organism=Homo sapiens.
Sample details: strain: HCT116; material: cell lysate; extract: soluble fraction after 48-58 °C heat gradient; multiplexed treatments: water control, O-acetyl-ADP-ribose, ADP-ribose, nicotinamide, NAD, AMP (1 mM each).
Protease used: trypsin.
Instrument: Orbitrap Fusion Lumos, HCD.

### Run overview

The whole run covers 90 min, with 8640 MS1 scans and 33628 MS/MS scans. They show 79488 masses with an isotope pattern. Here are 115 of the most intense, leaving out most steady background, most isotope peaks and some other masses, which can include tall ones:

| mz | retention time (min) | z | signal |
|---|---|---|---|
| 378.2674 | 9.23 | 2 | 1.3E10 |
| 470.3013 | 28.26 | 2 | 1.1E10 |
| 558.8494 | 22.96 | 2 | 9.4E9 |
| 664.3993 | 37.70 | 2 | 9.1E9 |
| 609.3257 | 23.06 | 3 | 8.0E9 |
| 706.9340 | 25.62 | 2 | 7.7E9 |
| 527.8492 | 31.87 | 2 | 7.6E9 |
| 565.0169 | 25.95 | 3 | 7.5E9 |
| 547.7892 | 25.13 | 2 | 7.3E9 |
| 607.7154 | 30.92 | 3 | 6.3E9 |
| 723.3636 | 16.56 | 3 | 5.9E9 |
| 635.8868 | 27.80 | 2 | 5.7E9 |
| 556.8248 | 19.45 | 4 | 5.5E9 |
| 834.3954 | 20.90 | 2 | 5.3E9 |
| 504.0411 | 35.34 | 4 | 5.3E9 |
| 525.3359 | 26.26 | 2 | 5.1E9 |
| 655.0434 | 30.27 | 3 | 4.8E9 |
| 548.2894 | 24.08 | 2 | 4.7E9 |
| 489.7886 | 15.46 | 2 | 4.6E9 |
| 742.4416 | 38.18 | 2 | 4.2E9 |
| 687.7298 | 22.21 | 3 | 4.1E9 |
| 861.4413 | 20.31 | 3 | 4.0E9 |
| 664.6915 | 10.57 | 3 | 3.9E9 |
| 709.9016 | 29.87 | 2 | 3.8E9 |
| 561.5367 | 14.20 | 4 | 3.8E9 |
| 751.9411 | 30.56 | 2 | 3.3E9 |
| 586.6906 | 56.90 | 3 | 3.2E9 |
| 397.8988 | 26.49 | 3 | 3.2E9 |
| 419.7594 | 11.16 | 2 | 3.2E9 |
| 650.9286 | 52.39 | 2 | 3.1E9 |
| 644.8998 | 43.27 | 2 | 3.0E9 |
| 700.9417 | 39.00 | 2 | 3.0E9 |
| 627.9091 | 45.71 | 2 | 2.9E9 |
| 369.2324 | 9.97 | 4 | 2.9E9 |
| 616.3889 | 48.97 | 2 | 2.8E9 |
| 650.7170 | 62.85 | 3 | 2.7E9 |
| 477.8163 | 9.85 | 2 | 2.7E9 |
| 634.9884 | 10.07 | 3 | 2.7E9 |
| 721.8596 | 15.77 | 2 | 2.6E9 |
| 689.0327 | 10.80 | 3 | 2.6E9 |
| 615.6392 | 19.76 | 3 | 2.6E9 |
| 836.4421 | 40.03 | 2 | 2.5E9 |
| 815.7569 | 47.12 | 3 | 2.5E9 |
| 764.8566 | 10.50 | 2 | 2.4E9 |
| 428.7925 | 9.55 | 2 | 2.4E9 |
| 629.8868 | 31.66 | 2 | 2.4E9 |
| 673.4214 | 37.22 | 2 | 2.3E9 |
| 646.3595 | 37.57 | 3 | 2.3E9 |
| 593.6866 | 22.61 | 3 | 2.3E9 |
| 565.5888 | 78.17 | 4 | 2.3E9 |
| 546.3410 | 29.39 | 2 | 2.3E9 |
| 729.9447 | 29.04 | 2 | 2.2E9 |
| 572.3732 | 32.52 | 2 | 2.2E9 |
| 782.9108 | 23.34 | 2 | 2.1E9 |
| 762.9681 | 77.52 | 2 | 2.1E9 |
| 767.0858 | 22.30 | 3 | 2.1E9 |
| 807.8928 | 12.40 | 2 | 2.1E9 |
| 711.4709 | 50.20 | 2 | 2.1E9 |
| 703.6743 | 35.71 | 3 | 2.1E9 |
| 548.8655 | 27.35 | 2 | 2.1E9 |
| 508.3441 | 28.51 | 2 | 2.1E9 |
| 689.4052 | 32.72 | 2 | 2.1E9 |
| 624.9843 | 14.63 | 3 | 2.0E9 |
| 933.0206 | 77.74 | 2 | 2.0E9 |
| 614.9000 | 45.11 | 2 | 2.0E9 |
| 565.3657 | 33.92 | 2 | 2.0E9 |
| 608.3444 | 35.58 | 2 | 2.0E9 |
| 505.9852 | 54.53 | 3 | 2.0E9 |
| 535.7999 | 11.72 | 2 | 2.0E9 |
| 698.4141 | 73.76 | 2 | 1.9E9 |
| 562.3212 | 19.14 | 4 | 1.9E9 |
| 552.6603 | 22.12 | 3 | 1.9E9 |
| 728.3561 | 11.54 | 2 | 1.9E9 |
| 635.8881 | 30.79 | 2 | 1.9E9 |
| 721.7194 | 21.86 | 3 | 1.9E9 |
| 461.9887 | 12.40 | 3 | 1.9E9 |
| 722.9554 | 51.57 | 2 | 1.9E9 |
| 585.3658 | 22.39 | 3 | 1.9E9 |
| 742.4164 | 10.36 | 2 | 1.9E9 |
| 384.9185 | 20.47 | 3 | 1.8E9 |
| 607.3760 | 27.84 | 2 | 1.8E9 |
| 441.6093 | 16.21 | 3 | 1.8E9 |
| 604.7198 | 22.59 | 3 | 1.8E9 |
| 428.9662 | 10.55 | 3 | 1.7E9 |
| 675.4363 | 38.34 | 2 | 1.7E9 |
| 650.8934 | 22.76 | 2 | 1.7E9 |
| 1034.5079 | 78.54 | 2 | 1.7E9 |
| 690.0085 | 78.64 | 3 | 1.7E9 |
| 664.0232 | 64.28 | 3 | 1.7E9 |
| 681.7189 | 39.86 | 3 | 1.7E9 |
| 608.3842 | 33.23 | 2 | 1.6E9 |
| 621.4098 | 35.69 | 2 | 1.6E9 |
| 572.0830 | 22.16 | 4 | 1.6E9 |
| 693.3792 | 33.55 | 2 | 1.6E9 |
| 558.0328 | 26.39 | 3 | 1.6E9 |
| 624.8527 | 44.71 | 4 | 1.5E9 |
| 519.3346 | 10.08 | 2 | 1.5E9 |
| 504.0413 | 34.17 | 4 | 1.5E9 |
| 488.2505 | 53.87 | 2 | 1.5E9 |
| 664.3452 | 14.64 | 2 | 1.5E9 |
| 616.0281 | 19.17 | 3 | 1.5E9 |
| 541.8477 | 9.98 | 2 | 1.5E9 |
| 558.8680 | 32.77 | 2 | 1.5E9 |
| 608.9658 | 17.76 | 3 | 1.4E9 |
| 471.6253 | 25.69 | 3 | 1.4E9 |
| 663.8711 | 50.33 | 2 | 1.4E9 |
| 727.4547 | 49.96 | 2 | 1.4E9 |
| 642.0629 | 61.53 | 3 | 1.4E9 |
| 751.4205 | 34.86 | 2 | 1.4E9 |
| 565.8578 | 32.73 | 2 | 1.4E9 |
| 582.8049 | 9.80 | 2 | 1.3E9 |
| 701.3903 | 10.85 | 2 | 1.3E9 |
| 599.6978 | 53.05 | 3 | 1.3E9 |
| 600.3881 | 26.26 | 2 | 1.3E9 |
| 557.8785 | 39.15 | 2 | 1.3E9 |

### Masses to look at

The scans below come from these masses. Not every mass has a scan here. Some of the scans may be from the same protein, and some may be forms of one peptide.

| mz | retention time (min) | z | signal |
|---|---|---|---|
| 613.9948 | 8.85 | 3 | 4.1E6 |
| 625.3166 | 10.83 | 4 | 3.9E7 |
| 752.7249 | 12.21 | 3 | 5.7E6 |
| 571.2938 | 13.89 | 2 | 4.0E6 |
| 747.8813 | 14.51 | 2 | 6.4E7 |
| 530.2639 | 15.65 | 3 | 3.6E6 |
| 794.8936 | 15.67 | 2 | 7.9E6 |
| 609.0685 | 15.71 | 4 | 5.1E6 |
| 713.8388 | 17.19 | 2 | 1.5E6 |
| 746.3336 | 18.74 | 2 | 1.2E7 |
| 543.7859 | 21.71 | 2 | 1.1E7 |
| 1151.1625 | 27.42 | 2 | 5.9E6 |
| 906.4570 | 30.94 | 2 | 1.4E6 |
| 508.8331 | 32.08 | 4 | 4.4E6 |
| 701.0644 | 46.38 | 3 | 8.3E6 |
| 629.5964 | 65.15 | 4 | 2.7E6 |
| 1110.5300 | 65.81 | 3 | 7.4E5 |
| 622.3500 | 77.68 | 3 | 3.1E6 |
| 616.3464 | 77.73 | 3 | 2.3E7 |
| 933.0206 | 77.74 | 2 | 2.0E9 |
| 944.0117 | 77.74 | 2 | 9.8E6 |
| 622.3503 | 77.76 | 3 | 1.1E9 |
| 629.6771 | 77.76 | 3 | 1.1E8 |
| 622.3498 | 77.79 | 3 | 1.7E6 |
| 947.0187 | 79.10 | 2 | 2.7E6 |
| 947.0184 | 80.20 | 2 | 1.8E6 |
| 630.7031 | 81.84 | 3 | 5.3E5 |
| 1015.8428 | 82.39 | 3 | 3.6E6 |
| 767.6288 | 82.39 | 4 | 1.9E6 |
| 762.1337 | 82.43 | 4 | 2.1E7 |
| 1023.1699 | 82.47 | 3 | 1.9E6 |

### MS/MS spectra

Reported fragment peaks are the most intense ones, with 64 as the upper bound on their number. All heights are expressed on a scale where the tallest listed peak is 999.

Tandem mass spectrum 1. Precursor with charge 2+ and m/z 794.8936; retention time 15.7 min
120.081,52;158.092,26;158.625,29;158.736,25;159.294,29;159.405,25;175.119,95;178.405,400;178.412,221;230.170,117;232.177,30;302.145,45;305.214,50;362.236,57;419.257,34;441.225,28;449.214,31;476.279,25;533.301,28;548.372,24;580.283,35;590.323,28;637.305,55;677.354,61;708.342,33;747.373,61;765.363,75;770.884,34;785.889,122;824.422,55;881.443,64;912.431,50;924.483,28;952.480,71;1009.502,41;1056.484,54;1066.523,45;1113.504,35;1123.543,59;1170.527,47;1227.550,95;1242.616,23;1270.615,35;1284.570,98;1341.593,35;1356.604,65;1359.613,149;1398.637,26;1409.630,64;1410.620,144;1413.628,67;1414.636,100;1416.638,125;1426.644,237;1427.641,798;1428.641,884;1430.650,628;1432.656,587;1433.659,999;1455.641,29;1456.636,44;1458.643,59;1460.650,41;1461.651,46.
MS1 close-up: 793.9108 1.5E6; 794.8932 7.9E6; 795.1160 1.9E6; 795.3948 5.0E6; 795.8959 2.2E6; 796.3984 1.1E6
Assignments:
120.081	imm(F)
158.092	y1-NH3
175.119	y1
302.145	y3-NH3
305.214	cleaved tag
362.236	b1
419.257	b2
449.214	y4-NH3
476.279	b3
533.301	b4
580.283	y6
590.323	b5
637.305	y7
677.354	b6
708.342	y8
765.363	y9
785.889	parent-H2O²⁺
824.422	b7
881.443	b8
912.431	y10
924.483	a9
952.480	b9
1009.502	b10
1056.484	y12
1066.523	b11
1113.504	y13
1123.543	b12
1170.527	y14
1227.550	y15
1242.616	a13
1270.615	b13
Assignment: (tmtpro)-GGGGGSFGAGGGFGSR (very strong)
Source protein: Keratin, type II cytoskeletal 1 (KRT1, P04264) (or a close relative), a common contaminant

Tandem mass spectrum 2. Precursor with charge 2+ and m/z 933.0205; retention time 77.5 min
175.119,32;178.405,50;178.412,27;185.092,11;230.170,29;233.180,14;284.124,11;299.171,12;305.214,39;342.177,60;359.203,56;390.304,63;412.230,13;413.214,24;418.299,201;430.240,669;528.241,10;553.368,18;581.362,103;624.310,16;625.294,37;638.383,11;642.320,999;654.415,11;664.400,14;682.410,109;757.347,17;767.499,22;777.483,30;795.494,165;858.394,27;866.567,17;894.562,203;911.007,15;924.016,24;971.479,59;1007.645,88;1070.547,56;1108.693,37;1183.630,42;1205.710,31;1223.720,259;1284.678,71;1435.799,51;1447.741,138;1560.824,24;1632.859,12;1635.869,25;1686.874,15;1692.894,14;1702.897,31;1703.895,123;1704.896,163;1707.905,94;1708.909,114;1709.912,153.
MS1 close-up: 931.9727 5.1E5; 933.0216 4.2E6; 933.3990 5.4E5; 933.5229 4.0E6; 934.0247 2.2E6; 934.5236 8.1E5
Assignments:
175.119	y1
185.092	int. PS
284.124	int. PDA
305.214	cleaved tag
342.177	y3-NH3
359.203	y3
390.304	a1
412.230	y4-H2O
413.214	y4-NH3
418.299	b1
430.240	y4
528.241	y5-NH3
553.368	a2
581.362	b2
624.310	y6-H2O
625.294	y6-NH3
642.320	y6
654.415	a3
664.400	b3-H2O
682.410	b3
757.347	y7
767.499	a4
777.483	b4-H2O
795.494	b4
858.394	y8
866.567	a5
894.562	b5
924.016	parent-H2O²⁺
971.479	y9
1007.645	b6
1070.547	y10
1108.693	b7
1183.630	y11
1205.710	b8-H2O
1223.720	b8
1284.678	y12
1435.799	b10
1447.741	y13
Assignment: (tmtpro)-LYTLVLTDPDAPSR (very strong)
Source protein: Phosphatidylethanolamine-binding protein 1 (PEBP1, P30086)

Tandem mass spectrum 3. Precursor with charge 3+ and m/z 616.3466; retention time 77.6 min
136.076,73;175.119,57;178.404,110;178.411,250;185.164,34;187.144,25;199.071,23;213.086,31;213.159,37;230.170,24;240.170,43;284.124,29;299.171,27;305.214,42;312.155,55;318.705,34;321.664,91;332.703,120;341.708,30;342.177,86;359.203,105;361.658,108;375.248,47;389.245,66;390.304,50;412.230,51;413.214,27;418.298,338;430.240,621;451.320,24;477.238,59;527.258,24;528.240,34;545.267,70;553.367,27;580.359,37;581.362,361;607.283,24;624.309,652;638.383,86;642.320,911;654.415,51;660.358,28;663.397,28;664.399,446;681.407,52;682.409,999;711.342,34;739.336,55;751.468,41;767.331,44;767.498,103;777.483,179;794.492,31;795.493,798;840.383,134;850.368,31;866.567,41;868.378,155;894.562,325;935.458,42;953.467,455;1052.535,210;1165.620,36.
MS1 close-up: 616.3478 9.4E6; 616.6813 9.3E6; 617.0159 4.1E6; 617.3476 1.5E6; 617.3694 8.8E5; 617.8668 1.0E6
Against scan 2, the neutral mass is about 18.01 Da lighter. The peaks in common include that scan's b2, b3, b4, b5, y1, y3, y4 and y6. Shifted by that mass: that scan's y7 to 739.336, y8 to 840.383, y9 to 953.467, y10 to 1052.535, y11 to 1165.620.
Assignments:
136.076	imm(Y)
175.119	y1
185.164	int. LV-CO
199.071	int. TD(-h2o)
213.086	int. PD
213.159	int. LV
284.124	int. PDA
305.214	cleaved tag
312.155	int. LTD(-h2o)
321.664	y6²⁺
342.177	y3-NH3
359.203	y3
361.658	y7-NH3²⁺
390.304	a1
412.230	y4-H2O
413.214	y4-NH3
418.298	b1
430.240	y4
477.238	y9²⁺
527.258	y5-H2O
528.240	y5-NH3
545.267	y5
553.367	a2
581.362	b2
624.309	y6-H2O
642.320	y6
654.415	a3
664.399	b3-H2O
682.409	b3
739.336	y7
767.498	a4
777.483	b4-H2O
795.493	b4
840.383	y8
866.567	a5
894.562	b5
935.458	y9-H2O
953.467	y9
1052.535	y10
1165.620	y11
Assignment: (tmtpro)-LYTLVLTD(-h2o)PDAPSR (moderate) / (tmtpro)-LYTLVLT(-h2o)DPDAPSR (very weak)
Source protein: Phosphatidylethanolamine-binding protein 1 (PEBP1, P30086)

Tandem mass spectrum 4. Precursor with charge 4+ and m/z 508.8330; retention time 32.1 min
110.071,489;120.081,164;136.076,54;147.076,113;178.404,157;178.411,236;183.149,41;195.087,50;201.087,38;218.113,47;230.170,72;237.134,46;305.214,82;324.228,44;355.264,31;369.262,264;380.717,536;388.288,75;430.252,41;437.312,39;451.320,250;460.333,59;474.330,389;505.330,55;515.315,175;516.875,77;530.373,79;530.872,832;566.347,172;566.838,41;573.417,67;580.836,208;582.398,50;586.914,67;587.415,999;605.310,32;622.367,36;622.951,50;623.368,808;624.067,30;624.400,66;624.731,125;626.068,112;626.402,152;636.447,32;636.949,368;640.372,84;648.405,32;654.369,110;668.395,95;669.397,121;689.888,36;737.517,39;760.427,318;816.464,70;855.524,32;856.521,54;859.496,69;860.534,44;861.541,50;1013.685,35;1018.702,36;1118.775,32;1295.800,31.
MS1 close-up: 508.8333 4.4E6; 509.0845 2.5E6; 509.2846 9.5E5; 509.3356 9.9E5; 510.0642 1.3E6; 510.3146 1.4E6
Assignments:
110.071	imm(H)
195.087	int. HG
237.134	int. VH
305.214	cleaved tag
324.228	int. PIL
369.262	b1²⁺
380.717	y4²⁺
430.252	y5²⁺
437.312	int. PILL
451.320	y1
474.330	b3²⁺
530.872	b4²⁺
566.347	y2
587.415	b5²⁺
623.368	y3
636.949	b6²⁺
648.405	y9²⁺
737.517	b1
760.427	y4
859.496	y5
1295.800	y9
Assignment: (tmtpro)-K(tmtpro)PILLVHGDK(tmtpro) (very strong)
Source protein: Tyrosyl-DNA phosphodiesterase 1 (TDP1, Q9NUW8)

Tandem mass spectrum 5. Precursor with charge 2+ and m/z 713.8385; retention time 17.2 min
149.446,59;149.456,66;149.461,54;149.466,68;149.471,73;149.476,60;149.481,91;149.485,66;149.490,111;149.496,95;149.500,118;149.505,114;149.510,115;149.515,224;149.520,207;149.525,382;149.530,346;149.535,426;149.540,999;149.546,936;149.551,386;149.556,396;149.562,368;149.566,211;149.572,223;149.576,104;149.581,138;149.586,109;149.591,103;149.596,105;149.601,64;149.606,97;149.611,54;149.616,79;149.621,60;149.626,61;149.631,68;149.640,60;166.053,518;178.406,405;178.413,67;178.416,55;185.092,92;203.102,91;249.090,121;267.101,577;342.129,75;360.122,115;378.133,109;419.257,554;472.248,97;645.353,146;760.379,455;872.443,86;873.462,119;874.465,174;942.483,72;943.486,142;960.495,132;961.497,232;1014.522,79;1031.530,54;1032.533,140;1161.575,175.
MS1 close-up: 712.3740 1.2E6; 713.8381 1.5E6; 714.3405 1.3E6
Assignments:
166.053	y1
203.102	y2-CH4SO
249.090	y2-H2O
267.101	y2
342.129	int. PED
378.133	y3-H2O
419.257	b1
645.353	b3
760.379	b4
873.462	b5
942.483	b6-H2O
960.495	b6
1031.530	b7
Assignment: (tmtpro)-NPEDLSAETM(ox) (very strong)
Source protein: Protein phosphatase methylesterase 1 (PPME1, Q9Y570)

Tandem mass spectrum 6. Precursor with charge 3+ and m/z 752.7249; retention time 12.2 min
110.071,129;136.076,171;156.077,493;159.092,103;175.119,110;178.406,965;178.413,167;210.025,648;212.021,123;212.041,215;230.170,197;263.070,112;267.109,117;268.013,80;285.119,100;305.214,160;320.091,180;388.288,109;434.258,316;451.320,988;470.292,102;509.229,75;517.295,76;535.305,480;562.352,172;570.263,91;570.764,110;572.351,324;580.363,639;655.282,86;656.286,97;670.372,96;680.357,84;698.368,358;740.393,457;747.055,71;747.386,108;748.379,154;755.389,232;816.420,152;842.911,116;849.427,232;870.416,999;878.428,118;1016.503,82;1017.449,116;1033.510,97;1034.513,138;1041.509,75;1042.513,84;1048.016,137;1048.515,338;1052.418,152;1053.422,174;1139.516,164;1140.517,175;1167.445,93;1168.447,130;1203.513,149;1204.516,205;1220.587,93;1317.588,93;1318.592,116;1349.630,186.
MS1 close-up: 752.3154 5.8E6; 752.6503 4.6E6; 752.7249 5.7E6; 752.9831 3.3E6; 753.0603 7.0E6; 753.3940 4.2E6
Assignments:
175.119	y1
305.214	cleaved tag
470.292	b3²⁺
572.351	y5
747.055	parent-NH3³⁺
747.386	parent-NH3³⁺+i
816.420	y7
842.911	b9²⁺
878.428	b10²⁺
1317.588	y11
1318.592	y11+i
Assignment: (tmtpro)-K(tmtpro)SDEQEDEDAIVNR (strong)
Source protein: Limb region 1 protein homolog (LMBR1, Q8WVP7)

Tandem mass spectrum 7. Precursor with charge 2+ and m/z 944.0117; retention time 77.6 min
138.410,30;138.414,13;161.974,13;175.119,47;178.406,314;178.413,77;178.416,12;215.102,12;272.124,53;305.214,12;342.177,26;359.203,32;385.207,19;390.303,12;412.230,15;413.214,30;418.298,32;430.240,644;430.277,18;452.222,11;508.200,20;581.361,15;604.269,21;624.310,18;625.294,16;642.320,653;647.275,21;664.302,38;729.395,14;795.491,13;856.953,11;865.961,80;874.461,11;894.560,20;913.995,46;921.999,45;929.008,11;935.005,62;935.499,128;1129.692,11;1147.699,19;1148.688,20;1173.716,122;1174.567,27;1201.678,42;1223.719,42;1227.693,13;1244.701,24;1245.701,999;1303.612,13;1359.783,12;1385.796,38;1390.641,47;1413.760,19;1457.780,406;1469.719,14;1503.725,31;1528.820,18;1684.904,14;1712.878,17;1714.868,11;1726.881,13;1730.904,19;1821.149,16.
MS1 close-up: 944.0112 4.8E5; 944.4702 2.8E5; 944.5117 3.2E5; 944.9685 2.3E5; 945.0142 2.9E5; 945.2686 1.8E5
Compared with scan 2, this peptide measures about 21.98 Da heavier. Recurring here: scan 2's b1, b2, b4, b5, y1, y3, y4 and y6. Shifted by that mass: that scan's b8 to 1245.701, b10 to 1457.780, y13 to 1469.719.
Assignments:
175.119	y1
305.214	cleaved tag
342.177	y3-NH3
359.203	y3
390.303	a1
412.230	y4-H2O
413.214	y4-NH3
418.298	b1
430.240	y4
581.361	b2
624.310	y6-H2O
625.294	y6-NH3
642.320	y6
795.491	b4
894.560	b5
935.005	parent-H2O²⁺
935.499	parent-NH3²⁺
1227.693	b8-H2O
1245.701	b8
1457.780	b10
1469.719	y13
1528.820	b11
Assignment: (tmtpro)-LYTLVLTDPDAPSR with a sodium ion in place of a proton (+21.982 Da) (unlocalised) (strong)
Source protein: Phosphatidylethanolamine-binding protein 1 (PEBP1, P30086)

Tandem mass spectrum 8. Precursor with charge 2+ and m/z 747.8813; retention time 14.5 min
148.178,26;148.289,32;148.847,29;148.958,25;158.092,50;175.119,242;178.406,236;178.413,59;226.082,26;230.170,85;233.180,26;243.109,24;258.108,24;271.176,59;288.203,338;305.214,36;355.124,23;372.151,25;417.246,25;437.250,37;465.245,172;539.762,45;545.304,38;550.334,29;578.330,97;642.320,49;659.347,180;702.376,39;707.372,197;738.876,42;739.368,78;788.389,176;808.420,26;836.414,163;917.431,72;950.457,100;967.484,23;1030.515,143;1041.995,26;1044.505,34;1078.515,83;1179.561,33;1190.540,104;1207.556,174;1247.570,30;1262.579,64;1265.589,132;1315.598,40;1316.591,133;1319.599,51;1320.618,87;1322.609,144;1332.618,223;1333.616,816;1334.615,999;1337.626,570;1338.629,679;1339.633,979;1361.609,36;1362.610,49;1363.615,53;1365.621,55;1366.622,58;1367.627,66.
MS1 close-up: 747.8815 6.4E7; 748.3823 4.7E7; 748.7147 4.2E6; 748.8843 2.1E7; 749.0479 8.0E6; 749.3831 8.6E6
Assignments:
158.092	y1-NH3
175.119	y1
271.176	y2-NH3
288.203	y2
305.214	cleaved tag
372.151	int. ENQ
417.246	y3
437.250	a1
465.245	b1
545.304	y4
550.334	a2
578.330	b2
642.320	y5-NH3
659.347	y5
707.372	b3
738.876	parent-H2O²⁺
739.368	parent-NH3²⁺
788.389	y6
808.420	a4
836.414	b4
917.431	y7
950.457	b5
1030.515	y8
1078.515	b6
1179.561	a7
1190.540	b7-NH3
1207.556	b7
Assignment: (tmtpro)-C(cam)LEENQELR (very strong)
Source protein: NF-kappa-B essential modulator (IKBKG, Q9Y6K9)

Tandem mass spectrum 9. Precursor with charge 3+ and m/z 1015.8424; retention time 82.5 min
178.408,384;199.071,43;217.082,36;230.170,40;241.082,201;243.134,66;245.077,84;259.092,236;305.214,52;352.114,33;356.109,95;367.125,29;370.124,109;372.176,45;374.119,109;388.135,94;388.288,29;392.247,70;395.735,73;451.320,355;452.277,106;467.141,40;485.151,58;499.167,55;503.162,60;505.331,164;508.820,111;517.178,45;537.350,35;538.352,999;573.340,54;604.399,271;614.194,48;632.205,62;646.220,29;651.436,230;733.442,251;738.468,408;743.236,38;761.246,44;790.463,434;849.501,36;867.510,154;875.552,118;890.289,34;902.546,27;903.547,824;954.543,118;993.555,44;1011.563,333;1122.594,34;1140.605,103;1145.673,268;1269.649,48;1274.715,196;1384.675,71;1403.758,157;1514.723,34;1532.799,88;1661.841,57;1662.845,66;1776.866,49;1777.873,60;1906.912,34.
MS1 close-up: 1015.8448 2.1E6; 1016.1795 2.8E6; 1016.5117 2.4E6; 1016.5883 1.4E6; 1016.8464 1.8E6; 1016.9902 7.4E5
Assignments:
199.071	int. SE-H2O
217.082	int. SE
241.082	int. EE-H2O
243.134	int. IE
245.077	int. ED
259.092	int. EE
305.214	cleaved tag
356.109	int. EED-H2O
370.124	int. EEE-H2O
372.176	int. IEE
374.119	int. EED
388.135	int. EEE
392.247	b1
451.320	y1
503.162	int. EEED
505.331	b2
517.178	int. EEEE
538.352	y2
604.399	b3
651.436	y3
733.442	b4
738.468	y4
790.463	b5
849.501	y5-H2O
867.510	y5
875.552	a6
903.547	b6
954.543	y6
993.555	y7-H2O
1011.563	y7
1122.594	y8-H2O
1140.605	y8
1145.673	b8
1269.649	y9
1274.715	b9
1384.675	y10
1403.758	b10
1532.799	b11
1661.841	b12
1662.845	b12+i
1776.866	b13
1777.873	b13+i
Assignment: (tmtpro)-SIVEGIIEEEEEDEEGSESISK(tmtpro) (very strong)
Source protein: Protein phosphatase methylesterase 1 (PPME1, Q9Y570)

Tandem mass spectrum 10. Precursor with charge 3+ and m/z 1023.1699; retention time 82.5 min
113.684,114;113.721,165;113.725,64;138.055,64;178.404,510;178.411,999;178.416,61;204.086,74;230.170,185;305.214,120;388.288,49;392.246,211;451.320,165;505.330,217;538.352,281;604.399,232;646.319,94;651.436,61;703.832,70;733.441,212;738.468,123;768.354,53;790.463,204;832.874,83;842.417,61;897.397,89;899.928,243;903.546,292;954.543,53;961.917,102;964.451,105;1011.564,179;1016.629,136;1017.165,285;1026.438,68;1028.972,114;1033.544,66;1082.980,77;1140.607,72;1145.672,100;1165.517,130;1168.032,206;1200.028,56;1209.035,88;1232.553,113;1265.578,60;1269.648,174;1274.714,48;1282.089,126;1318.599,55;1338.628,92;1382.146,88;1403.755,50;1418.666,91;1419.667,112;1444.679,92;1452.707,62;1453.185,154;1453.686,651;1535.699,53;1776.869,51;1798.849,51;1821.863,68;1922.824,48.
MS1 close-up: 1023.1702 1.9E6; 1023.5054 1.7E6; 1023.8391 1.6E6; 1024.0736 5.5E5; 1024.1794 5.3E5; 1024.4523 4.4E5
Relative to scan 9, the neutral mass is about 21.98 Da heavier. Recurring here: scan 9's b13, y1, y2, y3, y4, y6, y7 and y8.
Assignments:
305.214	cleaved tag
392.246	b1
451.320	y1
505.330	b2
538.352	y2
604.399	b3
646.319	y9²⁺
651.436	y3
703.832	y10²⁺
733.441	b4
738.468	y4
768.354	y11²⁺
790.463	b5
832.874	y12²⁺
897.397	y13²⁺
903.546	b6
954.543	y6
961.917	y14²⁺
1011.564	y7
1016.629	b7
1017.165	parent-H2O³⁺
1026.438	y15²⁺
1082.980	y16²⁺
1140.607	y8
1145.672	b8
1168.032	y18²⁺
1232.553	y19²⁺
1274.714	b9
1282.089	y20²⁺
1338.628	y21²⁺
1403.755	b10
1535.699	y11
1776.869	b13
1922.824	y14
Assignment: (tmtpro)-SIVEGIIEEEEEDEEGSESISK(tmtpro) + a sodium ion in place of a proton (+21.982 Da) (site open) (strong)
Source protein: Protein phosphatase methylesterase 1 (PPME1, Q9Y570)

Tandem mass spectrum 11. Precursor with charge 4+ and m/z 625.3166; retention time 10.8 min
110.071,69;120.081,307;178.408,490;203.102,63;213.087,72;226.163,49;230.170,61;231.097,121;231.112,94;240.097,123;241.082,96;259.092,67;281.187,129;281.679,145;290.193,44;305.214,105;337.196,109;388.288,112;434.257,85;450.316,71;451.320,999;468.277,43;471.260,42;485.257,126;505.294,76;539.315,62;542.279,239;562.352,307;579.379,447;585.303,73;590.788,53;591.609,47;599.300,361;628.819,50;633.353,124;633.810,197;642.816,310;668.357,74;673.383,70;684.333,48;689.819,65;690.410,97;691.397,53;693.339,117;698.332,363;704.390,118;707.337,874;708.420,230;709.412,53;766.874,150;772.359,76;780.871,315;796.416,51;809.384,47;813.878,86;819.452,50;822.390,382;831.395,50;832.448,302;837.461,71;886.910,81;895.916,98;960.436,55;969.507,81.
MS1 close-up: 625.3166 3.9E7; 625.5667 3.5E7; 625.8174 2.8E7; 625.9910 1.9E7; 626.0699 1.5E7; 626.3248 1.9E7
Assignments:
110.071	imm(H)
120.081	imm(F)
203.102	int. TE-CO
213.087	int. TE-H2O
226.163	y1²⁺
231.097	int. TE
241.082	int. EE-H2O
259.092	int. EE
281.679	y2-NH3²⁺
290.193	y2²⁺
305.214	cleaved tag
434.257	b1
451.320	y1
485.257	b6²⁺
505.294	b2
542.279	b7²⁺
562.352	y2-NH3
579.379	y2
590.788	b8-NH3²⁺
599.300	b8²⁺
633.353	b3
633.810	b9-H2O²⁺
642.816	b9²⁺
690.410	y3-H2O
691.397	y3-NH3
698.332	b10-H2O²⁺
704.390	b4
707.337	b10²⁺
708.420	y3
772.359	b11-NH3²⁺
780.871	b11²⁺
819.452	y4-H2O
822.390	b12-H2O²⁺
831.395	b12²⁺
832.448	b5
837.461	y4
886.910	b13-H2O²⁺
895.916	b13²⁺
960.436	b14²⁺
969.507	b6
Assignment: (tmtpro)-EAQAQHNNSEFTEEQK(tmtpro) (very strong)
Source protein: Axin interactor, dorsalization-associated protein (AIDA, Q96BJ3)

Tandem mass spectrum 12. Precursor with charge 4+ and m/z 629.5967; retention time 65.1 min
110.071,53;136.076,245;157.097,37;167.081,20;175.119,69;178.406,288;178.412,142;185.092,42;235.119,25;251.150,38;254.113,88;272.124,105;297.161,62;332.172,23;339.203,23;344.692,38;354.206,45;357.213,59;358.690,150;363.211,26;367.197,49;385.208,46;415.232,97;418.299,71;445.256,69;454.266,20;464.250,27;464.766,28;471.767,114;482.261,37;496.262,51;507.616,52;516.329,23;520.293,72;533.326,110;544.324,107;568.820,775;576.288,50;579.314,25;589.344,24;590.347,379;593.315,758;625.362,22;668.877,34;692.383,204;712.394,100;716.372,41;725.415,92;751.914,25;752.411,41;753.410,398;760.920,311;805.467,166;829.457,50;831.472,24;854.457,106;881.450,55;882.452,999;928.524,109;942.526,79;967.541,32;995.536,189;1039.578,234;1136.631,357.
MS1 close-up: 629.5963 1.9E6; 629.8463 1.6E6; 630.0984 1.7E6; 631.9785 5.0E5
Assignments:
110.071	imm(H)
136.076	imm(Y)
157.097	int. PS-CO
167.081	int. PS-H2O
175.119	y1
185.092	int. PS
235.119	int. PH
251.150	int. HL
254.113	int. PSS-H2O
272.124	int. PSS
297.161	y5²⁺
332.172	int. PPH
385.208	int. LPSS
418.299	b1
445.256	int. LPPH
471.767	y8²⁺
482.261	y17⁴⁺
496.262	y4
507.616	y14³⁺
520.293	y9²⁺
533.326	b2
544.324	int. PPHLV
568.820	y10²⁺
576.288	y5-NH3
579.314	int. PSSLPP
590.347	b3
593.315	y5
625.362	y11²⁺
668.877	y12²⁺
692.383	y6
712.394	y13²⁺
725.415	a4
751.914	y14-H2O²⁺
752.411	y14-NH3²⁺
753.410	b4
760.920	y14²⁺
805.467	y7
854.457	a5
882.452	b5
942.526	y8
967.541	a6
995.536	b6
1039.578	y9
1136.631	y10
Assignment: (tmtpro)-LDGYELPSSLPPHLVPPSHR (very strong)
Source protein: EH domain-containing protein 4 (EHD4, Q9H223)

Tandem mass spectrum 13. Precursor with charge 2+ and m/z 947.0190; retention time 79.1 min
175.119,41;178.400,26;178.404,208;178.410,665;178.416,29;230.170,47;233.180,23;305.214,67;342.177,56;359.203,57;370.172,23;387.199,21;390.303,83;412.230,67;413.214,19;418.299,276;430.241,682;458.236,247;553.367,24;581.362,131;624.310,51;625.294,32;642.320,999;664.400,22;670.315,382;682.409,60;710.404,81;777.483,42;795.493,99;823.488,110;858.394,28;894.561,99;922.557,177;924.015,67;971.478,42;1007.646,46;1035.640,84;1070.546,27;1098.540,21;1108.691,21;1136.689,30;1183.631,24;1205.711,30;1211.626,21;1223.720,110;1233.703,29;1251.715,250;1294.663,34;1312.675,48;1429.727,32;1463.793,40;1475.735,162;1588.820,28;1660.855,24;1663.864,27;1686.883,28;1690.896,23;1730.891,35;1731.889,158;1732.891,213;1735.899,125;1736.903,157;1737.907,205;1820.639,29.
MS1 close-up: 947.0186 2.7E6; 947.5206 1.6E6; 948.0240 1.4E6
Assignments:
175.119	y1
305.214	cleaved tag
342.177	y3-NH3
359.203	y3
370.172	y7-H2O²⁺
390.303	a1
412.230	y4-H2O
413.214	y4-NH3
418.299	b1
430.241	y4
553.367	a2
581.362	b2
624.310	y6-H2O
625.294	y6-NH3
642.320	y6
682.409	a3
710.404	b3
795.493	a4
823.488	b4
858.394	y8
894.561	a5
922.557	b5
971.478	y9
1007.646	a6
1035.640	b6
1070.546	y10
1108.691	a7
1136.689	b7
1183.631	y11
1223.720	a8
1233.703	b8-H2O
1251.715	b8
1294.663	y12-H2O
1312.675	y12
1463.793	b10
1475.735	y13
Assignment: (tmtpro)-LYT(fo)LVLTDPDAPSR (very weak)
Source protein: Phosphatidylethanolamine-binding protein 1 (PEBP1, P30086), if the peptide is right

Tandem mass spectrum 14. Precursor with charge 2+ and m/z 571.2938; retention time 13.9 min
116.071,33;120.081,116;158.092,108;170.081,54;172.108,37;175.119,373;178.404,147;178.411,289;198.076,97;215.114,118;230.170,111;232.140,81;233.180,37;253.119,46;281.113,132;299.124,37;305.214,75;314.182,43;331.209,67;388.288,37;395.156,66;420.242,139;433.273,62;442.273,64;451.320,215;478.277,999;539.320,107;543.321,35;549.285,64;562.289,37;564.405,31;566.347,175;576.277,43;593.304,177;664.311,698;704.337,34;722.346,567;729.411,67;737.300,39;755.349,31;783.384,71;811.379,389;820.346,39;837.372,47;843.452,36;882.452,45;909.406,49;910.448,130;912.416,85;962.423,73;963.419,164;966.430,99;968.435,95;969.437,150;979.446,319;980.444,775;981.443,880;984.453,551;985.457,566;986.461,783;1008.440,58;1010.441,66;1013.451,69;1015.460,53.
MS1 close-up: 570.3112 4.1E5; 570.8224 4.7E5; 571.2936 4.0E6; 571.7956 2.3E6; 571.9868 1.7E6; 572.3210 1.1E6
Assignments:
120.081	imm(F)
158.092	y1-NH3
175.119	y1
215.114	y2-NH3
232.140	y2
305.214	cleaved tag
314.182	y3-NH3
331.209	y3
420.242	b1
478.277	y4
549.285	b2
562.289	parent-H2O²⁺
576.277	y5-NH3
593.304	y5
664.311	b3
704.337	y6-H2O
722.346	y6
783.384	a4
811.379	b4
882.452	a5
910.448	b5
Assignment: (tmtpro)-DEDFVGR (very strong)
Source protein: NEDD4 family-interacting protein 1 (NDFIP1, Q9BT67)

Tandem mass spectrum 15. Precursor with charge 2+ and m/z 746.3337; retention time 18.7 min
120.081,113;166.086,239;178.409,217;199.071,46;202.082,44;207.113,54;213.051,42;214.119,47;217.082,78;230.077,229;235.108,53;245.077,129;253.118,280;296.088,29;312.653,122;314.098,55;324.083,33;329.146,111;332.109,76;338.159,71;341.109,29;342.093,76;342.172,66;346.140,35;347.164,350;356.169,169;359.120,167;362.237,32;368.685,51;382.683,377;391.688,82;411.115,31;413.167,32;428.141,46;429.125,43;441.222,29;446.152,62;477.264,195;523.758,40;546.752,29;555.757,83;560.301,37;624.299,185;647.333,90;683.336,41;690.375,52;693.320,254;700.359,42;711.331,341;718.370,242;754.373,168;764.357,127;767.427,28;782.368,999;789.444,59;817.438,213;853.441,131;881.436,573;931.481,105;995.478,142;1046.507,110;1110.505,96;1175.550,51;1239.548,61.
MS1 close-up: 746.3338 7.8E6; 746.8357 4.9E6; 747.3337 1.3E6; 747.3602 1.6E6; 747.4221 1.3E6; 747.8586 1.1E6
Assignments:
120.081	imm(F)
166.086	y1
199.071	int. ES-H2O
202.082	int. ND-CO
214.119	int. VN
217.082	int. ES
230.077	int. ND
235.108	y2-H2O
245.077	int. DE
253.118	y2
314.098	int. DES-H2O
329.146	int. VND
332.109	int. DES
341.109	int. NDE-H2O
359.120	int. NDE
362.237	b1
446.152	int. NDES
477.264	b2
560.301	b3-CH4SO
624.299	b3
647.333	b4-CH4SO
683.336	a4
693.320	b4-H2O
711.331	b4
718.370	b5-CH4SO
754.373	a5
764.357	b5-H2O
782.368	b5
817.438	b6-CH4SO
853.441	a6
881.436	b6
931.481	b7-CH4SO
995.478	b7
1046.507	b8-CH4SO
1110.505	b8
1175.550	b9-CH4SO
1239.548	b9
Assignment: (tmtpro)-GDM(ox)SAVNDESF (very strong)
Source protein: RING1 and YY1-binding protein (RYBP, Q8N488)

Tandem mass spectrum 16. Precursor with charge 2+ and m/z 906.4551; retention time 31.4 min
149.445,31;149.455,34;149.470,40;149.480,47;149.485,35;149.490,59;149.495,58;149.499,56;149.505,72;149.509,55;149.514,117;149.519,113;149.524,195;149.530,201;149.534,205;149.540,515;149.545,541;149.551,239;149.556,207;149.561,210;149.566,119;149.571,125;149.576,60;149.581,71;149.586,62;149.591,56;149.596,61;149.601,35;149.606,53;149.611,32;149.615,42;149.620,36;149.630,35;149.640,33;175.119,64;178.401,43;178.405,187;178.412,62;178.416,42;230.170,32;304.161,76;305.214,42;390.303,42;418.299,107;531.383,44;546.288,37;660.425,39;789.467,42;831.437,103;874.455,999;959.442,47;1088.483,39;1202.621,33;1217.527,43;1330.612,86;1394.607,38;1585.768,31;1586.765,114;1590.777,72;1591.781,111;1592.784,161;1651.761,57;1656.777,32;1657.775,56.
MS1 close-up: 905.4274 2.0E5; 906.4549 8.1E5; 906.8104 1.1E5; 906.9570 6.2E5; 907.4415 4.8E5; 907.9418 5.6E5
Assignments:
175.119	y1
304.161	y2
305.214	cleaved tag
390.303	a1
418.299	b1
531.383	b2
546.288	y4
660.425	b3
789.467	b4
874.455	parent-CH4SO²⁺
959.442	y8-CH4SO
1088.483	y9-CH4SO
1202.621	b8-CH4SO
1217.527	y10-CH4SO
1330.612	y11-CH4SO
1394.607	y11
Assignment: (tmtpro)-LLEESNM(ox)ELEER (strong)
Source protein: Kinesin-like protein KIF3A (KIF3A, Q9Y496)

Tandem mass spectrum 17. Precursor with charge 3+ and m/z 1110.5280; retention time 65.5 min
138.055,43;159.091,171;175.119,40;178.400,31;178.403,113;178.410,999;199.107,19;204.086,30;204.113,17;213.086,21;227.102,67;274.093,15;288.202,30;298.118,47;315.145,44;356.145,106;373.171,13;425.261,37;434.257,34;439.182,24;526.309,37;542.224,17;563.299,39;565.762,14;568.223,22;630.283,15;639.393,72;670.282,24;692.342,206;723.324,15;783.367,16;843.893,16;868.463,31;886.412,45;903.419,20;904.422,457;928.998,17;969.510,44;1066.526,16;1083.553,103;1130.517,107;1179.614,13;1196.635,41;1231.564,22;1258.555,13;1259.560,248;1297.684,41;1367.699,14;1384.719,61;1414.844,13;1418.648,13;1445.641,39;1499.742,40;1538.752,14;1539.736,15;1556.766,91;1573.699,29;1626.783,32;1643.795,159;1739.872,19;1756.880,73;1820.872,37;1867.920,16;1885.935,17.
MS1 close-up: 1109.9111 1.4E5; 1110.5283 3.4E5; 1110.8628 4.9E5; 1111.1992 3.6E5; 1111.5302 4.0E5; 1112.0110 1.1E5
Assignments:
159.091	imm(W)
175.119	y1
199.107	int. EP-CO
213.086	int. PD
227.102	int. EP
288.202	y2
315.145	int. WQ
356.145	int. EEP
373.171	int. LSGD
425.261	y3
434.257	b1
439.182	int. EPDP
526.309	y4
542.224	int. PEEW
563.299	b2
568.223	int. PDPEE
639.393	y5
670.282	int. PEEWQ
692.342	b3
783.367	int. PEEWQL
868.463	y7
886.412	b5-H2O
904.422	b5
969.510	y8
1066.526	y9-NH3
1083.553	y9
1130.517	b7
1179.614	y10-NH3
1196.635	y10
1231.564	a8
1259.560	b8
1297.684	y11
1367.699	y12-NH3
1384.719	y12
1445.641	b9
1499.742	y13
1538.752	y14-H2O
1539.736	y14-NH3
1556.766	y14
1573.699	b10
1626.783	y15-NH3
1643.795	y15
1756.880	y16
1867.920	y17-NH3
Assignment: (tmtpro)-EEEPDPEEWQLSGDSTLNTNDLTHLR (very strong)
Source protein: Transcription factor Sp3 (SP3, Q02447)

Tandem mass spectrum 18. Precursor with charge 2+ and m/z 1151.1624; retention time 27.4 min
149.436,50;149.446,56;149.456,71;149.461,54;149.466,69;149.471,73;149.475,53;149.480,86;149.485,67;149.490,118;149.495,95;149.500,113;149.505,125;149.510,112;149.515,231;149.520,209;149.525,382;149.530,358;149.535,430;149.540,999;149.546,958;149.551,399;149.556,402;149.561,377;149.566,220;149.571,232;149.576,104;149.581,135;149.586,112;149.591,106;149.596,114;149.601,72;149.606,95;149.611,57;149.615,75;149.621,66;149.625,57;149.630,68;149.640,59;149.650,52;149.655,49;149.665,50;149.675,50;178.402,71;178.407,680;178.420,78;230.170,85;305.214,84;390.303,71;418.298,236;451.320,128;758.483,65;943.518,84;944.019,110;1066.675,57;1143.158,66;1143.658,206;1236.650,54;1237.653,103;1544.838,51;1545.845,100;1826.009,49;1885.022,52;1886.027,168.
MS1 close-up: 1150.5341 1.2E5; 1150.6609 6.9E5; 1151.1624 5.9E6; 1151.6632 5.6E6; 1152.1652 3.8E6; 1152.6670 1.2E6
Assignments:
305.214	cleaved tag
390.303	a1
418.298	b1
451.320	y1
758.483	b4
1236.650	y11
Assignment: (tmtpro)-LPSRPPLPGSGGSQSGAK(tmtpro) (weak)
Source protein: Protein phosphatase methylesterase 1 (PPME1, Q9Y570), if the peptide is right

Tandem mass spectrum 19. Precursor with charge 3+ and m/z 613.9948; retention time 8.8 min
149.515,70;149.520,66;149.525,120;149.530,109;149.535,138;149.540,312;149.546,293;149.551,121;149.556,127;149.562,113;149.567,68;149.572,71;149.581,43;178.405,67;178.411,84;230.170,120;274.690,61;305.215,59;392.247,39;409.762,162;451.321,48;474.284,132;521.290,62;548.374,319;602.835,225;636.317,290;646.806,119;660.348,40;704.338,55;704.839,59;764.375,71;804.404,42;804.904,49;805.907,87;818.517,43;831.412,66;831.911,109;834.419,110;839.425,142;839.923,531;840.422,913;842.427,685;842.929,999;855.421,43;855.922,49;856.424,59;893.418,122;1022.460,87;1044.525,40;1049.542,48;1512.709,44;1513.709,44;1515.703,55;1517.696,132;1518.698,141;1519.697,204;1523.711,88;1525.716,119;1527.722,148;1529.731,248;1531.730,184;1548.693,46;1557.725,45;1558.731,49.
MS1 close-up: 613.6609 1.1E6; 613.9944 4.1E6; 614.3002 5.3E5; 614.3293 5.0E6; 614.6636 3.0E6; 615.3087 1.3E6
Assignments:
274.690	y2²⁺
305.215	cleaved tag
392.247	b1
409.762	y5²⁺
451.321	y1
474.284	y6²⁺
521.290	b2
548.374	y2
602.835	y8²⁺
636.317	b3
646.806	b9²⁺
660.348	y9²⁺
764.375	b4
818.517	y5
893.418	b5
1022.460	b6
Assignment: (tmtpro)-SEDQEEGGRPK(tmtpro) (very strong)
Source protein: E3 ubiquitin-protein ligase ZNF598 (ZNF598, Q86UK7)

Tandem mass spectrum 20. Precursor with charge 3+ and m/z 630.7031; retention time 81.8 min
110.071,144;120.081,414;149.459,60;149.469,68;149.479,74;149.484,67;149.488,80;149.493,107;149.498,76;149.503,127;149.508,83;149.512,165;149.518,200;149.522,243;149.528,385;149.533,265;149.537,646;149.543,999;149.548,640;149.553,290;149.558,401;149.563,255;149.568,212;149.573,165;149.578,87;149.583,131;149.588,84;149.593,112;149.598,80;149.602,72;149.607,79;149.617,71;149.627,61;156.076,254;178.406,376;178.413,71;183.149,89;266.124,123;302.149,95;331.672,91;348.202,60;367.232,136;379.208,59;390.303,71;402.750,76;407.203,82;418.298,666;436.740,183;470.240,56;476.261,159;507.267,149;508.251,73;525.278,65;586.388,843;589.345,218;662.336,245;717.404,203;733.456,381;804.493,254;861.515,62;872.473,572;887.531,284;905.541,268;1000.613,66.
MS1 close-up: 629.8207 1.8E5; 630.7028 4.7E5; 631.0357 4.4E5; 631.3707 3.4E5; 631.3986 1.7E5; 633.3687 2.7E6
Assignments:
110.071	imm(H)
120.081	imm(F)
156.076	y1
266.124	y2-H2O
331.672	y5²⁺
348.202	int. PIH
379.208	y3-H2O
390.303	a1
418.298	b1
436.740	y7²⁺
476.261	int. PIHQ
507.267	y4-H2O
508.251	y4-NH3
525.278	y4
586.388	b3
589.345	int. PIHQL
662.336	y5
717.404	int. PIHQLQ
733.456	b4
804.493	b5
872.473	y7
887.531	b6-H2O
905.541	b6
1000.613	b7-H2O
Assignment: (tmtpro)-LPAFATIPIHQLQH (very strong)
Source protein: E3 ubiquitin-protein ligase ZNF598 (ZNF598, Q86UK7)

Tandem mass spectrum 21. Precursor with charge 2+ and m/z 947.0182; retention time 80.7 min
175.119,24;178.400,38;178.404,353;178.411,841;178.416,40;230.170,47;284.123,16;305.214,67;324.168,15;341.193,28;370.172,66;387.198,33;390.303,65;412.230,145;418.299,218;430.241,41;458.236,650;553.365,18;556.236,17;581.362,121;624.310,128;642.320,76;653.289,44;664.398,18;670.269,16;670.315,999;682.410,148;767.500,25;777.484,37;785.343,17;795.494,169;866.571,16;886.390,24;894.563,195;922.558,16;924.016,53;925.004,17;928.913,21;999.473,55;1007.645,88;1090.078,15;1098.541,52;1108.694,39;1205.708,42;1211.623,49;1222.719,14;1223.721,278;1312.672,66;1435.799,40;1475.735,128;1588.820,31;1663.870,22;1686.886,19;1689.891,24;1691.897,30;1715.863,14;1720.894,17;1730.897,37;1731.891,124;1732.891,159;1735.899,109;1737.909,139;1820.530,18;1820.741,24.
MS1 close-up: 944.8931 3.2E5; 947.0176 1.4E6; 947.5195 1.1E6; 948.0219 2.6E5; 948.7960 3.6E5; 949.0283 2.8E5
Against scan 2, this peptide measures about 28.00 Da heavier. Recurring here: that scan's b3, b4, b5, b6, b7, b8, b10 and y1. Shifted by that mass: scan 2's y3 to 387.198, y4 to 458.236, y6 to 670.315, y7 to 785.343, y8 to 886.390.
Assignments:
175.119	y1
284.123	int. PDA
305.214	cleaved tag
370.172	y3-NH3
387.198	y3
390.303	a1
418.299	b1
458.236	y4
553.365	a2
556.236	y5-NH3
581.362	b2
653.289	y6-NH3
664.398	b3-H2O
670.315	y6
682.410	b3
767.500	a4
777.484	b4-H2O
785.343	y7
795.494	b4
866.571	a5
886.390	y8
894.563	b5
999.473	y9
1007.645	b6
1098.541	y10
1108.694	b7
1205.708	b8-H2O
1211.623	y11
1223.721	b8
1312.672	y12
1435.799	b10
1475.735	y13
Assignment: (tmtpro)-LYTLVLTDPDAPS(fo)R (strong)
Source protein: Phosphatidylethanolamine-binding protein 1 (PEBP1, P30086)

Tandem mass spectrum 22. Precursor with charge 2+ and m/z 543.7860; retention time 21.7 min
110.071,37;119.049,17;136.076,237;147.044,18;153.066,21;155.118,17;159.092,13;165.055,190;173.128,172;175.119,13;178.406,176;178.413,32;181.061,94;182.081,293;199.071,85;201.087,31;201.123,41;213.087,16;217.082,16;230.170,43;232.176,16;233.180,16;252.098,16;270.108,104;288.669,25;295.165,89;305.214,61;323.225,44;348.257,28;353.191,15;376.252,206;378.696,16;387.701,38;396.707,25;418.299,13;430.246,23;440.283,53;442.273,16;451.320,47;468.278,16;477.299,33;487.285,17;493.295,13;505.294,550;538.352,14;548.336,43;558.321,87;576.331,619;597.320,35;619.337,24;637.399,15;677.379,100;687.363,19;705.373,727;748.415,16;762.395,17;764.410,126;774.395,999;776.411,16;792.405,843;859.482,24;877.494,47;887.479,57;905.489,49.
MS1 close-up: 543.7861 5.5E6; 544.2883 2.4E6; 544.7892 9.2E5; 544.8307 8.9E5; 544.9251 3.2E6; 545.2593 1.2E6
Assignments:
136.076	imm(Y)
173.128	int. SL-CO
182.081	y1
199.071	int. ES-H2O
201.087	int. EA
201.123	int. SL
217.082	int. ES
295.165	y2
305.214	cleaved tag
348.257	a1
376.252	b1
477.299	a2
487.285	b2-H2O
505.294	b2
548.336	a3
558.321	b3-H2O
576.331	b3
677.379	a4
687.363	b4-H2O
705.373	b4
764.410	a5
774.395	b5-H2O
792.405	b5
877.494	a6
887.479	b6-H2O
905.489	b6
Assignment: (tmtpro)-AEAESLY (very strong)
Source protein: Keratin, type II cytoskeletal 1 (KRT1, P04264) (or a close relative), a common contaminant

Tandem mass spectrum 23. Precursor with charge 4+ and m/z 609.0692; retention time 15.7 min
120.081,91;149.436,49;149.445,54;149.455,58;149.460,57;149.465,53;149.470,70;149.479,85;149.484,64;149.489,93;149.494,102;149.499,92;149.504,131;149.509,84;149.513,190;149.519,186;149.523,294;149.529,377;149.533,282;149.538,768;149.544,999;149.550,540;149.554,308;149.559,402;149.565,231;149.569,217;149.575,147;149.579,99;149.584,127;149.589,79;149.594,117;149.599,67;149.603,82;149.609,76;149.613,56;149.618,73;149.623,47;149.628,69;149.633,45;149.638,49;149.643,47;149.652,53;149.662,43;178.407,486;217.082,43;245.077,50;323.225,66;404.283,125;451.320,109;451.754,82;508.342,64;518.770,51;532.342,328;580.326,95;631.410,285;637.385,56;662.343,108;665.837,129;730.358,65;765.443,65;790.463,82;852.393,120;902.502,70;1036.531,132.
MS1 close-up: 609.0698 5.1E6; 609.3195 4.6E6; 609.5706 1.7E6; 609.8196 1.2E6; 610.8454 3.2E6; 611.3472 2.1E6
Assignments:
404.283	b1
451.320	y1
451.754	y5²⁺
508.342	y2
532.342	b2
631.410	b3
637.385	y3
665.837	y9²⁺
730.358	y10²⁺
765.443	y4
852.393	y12²⁺
902.502	y5
Assignment: (tmtpro)-VQVVDEEGDQQHQEGK(tmtpro) (very strong)
Source protein: Transcription factor Sp3 (SP3, Q02447)

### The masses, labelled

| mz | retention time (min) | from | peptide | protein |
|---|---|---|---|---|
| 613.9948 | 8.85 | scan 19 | (tmtpro)-SEDQEEGGRPK(tmtpro) | ZNF598 |
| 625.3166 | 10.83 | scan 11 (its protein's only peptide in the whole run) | (tmtpro)-EAQAQHNNSEFTEEQK(tmtpro) | AIDA (rests on one peptide) |
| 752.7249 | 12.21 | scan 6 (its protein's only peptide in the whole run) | (tmtpro)-K(tmtpro)SDEQEDEDAIVNR | LMBR1 (rests on one peptide) |
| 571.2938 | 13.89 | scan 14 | (tmtpro)-DEDFVGR | NDFIP1 |
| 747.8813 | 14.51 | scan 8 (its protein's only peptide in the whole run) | (tmtpro)-C(cam)LEENQELR | IKBKG (rests on one peptide) |
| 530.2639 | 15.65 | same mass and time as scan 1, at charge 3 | (tmtpro)-GGGGGSFGAGGGFGSR | KRT1 (or a close relative), a contaminant |
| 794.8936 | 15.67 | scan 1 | (tmtpro)-GGGGGSFGAGGGFGSR | KRT1 (or a close relative), a contaminant |
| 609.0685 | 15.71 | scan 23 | (tmtpro)-VQVVDEEGDQQHQEGK(tmtpro) | SP3 |
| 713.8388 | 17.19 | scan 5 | (tmtpro)-NPEDLSAETM(ox) | PPME1 |
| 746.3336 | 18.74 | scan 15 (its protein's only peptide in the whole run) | (tmtpro)-GDM(ox)SAVNDESF | RYBP (rests on one peptide) |
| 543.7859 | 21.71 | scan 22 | (tmtpro)-AEAESLY | KRT1 (or a close relative), a contaminant |
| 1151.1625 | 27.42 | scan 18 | (tmtpro)-LPSRPPLPGSGGSQSGAK(tmtpro) (uncertain) | PPME1, if the peptide is right |
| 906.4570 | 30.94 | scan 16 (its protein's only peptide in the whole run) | (tmtpro)-LLEESNM(ox)ELEER | KIF3A (rests on one peptide) |
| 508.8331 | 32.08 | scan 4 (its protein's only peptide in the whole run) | (tmtpro)-K(tmtpro)PILLVHGDK(tmtpro) | TDP1 (rests on one peptide) |
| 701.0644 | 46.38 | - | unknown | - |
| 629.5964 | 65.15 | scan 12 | (tmtpro)-LDGYELPSSLPPHLVPPSHR | EHD4 |
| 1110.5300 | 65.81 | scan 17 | (tmtpro)-EEEPDPEEWQLSGDSTLNTNDLTHLR | SP3 |
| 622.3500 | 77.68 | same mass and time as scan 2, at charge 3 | (tmtpro)-LYTLVLTDPDAPSR | PEBP1 |
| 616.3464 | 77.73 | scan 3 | (tmtpro)-LYTLVLTD(-h2o)PDAPSR (site uncertain) | PEBP1 |
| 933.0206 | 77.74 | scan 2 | (tmtpro)-LYTLVLTDPDAPSR | PEBP1 |
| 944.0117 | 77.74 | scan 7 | (tmtpro)-LYTLVLTDPDAPSR with a sodium ion in place of a proton (+21.982 Da) (unlocalised) | PEBP1 |
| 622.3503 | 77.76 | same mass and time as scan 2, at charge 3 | (tmtpro)-LYTLVLTDPDAPSR | PEBP1 |
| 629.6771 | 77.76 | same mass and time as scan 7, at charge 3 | (tmtpro)-LYTLVLTDPDAPSR with a sodium ion in place of a proton (+21.982 Da) (unlocalised) | PEBP1 |
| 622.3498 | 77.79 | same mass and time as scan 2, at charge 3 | (tmtpro)-LYTLVLTDPDAPSR | PEBP1 |
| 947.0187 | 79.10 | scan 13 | (tmtpro)-LYT(fo)LVLTDPDAPSR (only a guess) | PEBP1, if the peptide is right |
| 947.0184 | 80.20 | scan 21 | (tmtpro)-LYTLVLTDPDAPS(fo)R | PEBP1 |
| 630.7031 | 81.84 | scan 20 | (tmtpro)-LPAFATIPIHQLQH | ZNF598 |
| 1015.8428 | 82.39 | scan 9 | (tmtpro)-SIVEGIIEEEEEDEEGSESISK(tmtpro) | PPME1 |
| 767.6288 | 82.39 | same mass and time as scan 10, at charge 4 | (tmtpro)-SIVEGIIEEEEEDEEGSESISK(tmtpro) and a sodium ion in place of a proton (+21.982 Da), position not fixed by the fragments | PPME1 |
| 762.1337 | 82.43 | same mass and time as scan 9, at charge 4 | (tmtpro)-SIVEGIIEEEEEDEEGSESISK(tmtpro) | PPME1 |
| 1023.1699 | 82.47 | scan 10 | (tmtpro)-SIVEGIIEEEEEDEEGSESISK(tmtpro) and a sodium ion in place of a proton (+21.982 Da), position not fixed by the fragments | PPME1 |

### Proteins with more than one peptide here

- Scans 1 and 22: 2 peptides of Keratin, type II cytoskeletal 1 (KRT1, P04264), a common contaminant. These scans cover residues 50-65 and 367-373 of its 644 residues.
- Scans 5, 9 and 10: 2 peptides of Protein phosphatase methylesterase 1 (PPME1, Q9Y570). These scans cover residues 122-131 and 249-270 of its 386 residues. Scan 18 may belong here too.
- Scans 17 and 23: 2 peptides of Transcription factor Sp3 (SP3, Q02447). These scans cover residues 552-593 of its 781 residues.
- Scans 19 and 20: 2 peptides of E3 ubiquitin-protein ligase ZNF598 (ZNF598, Q86UK7). These scans cover residues 81-94 and 364-374 of its 904 residues.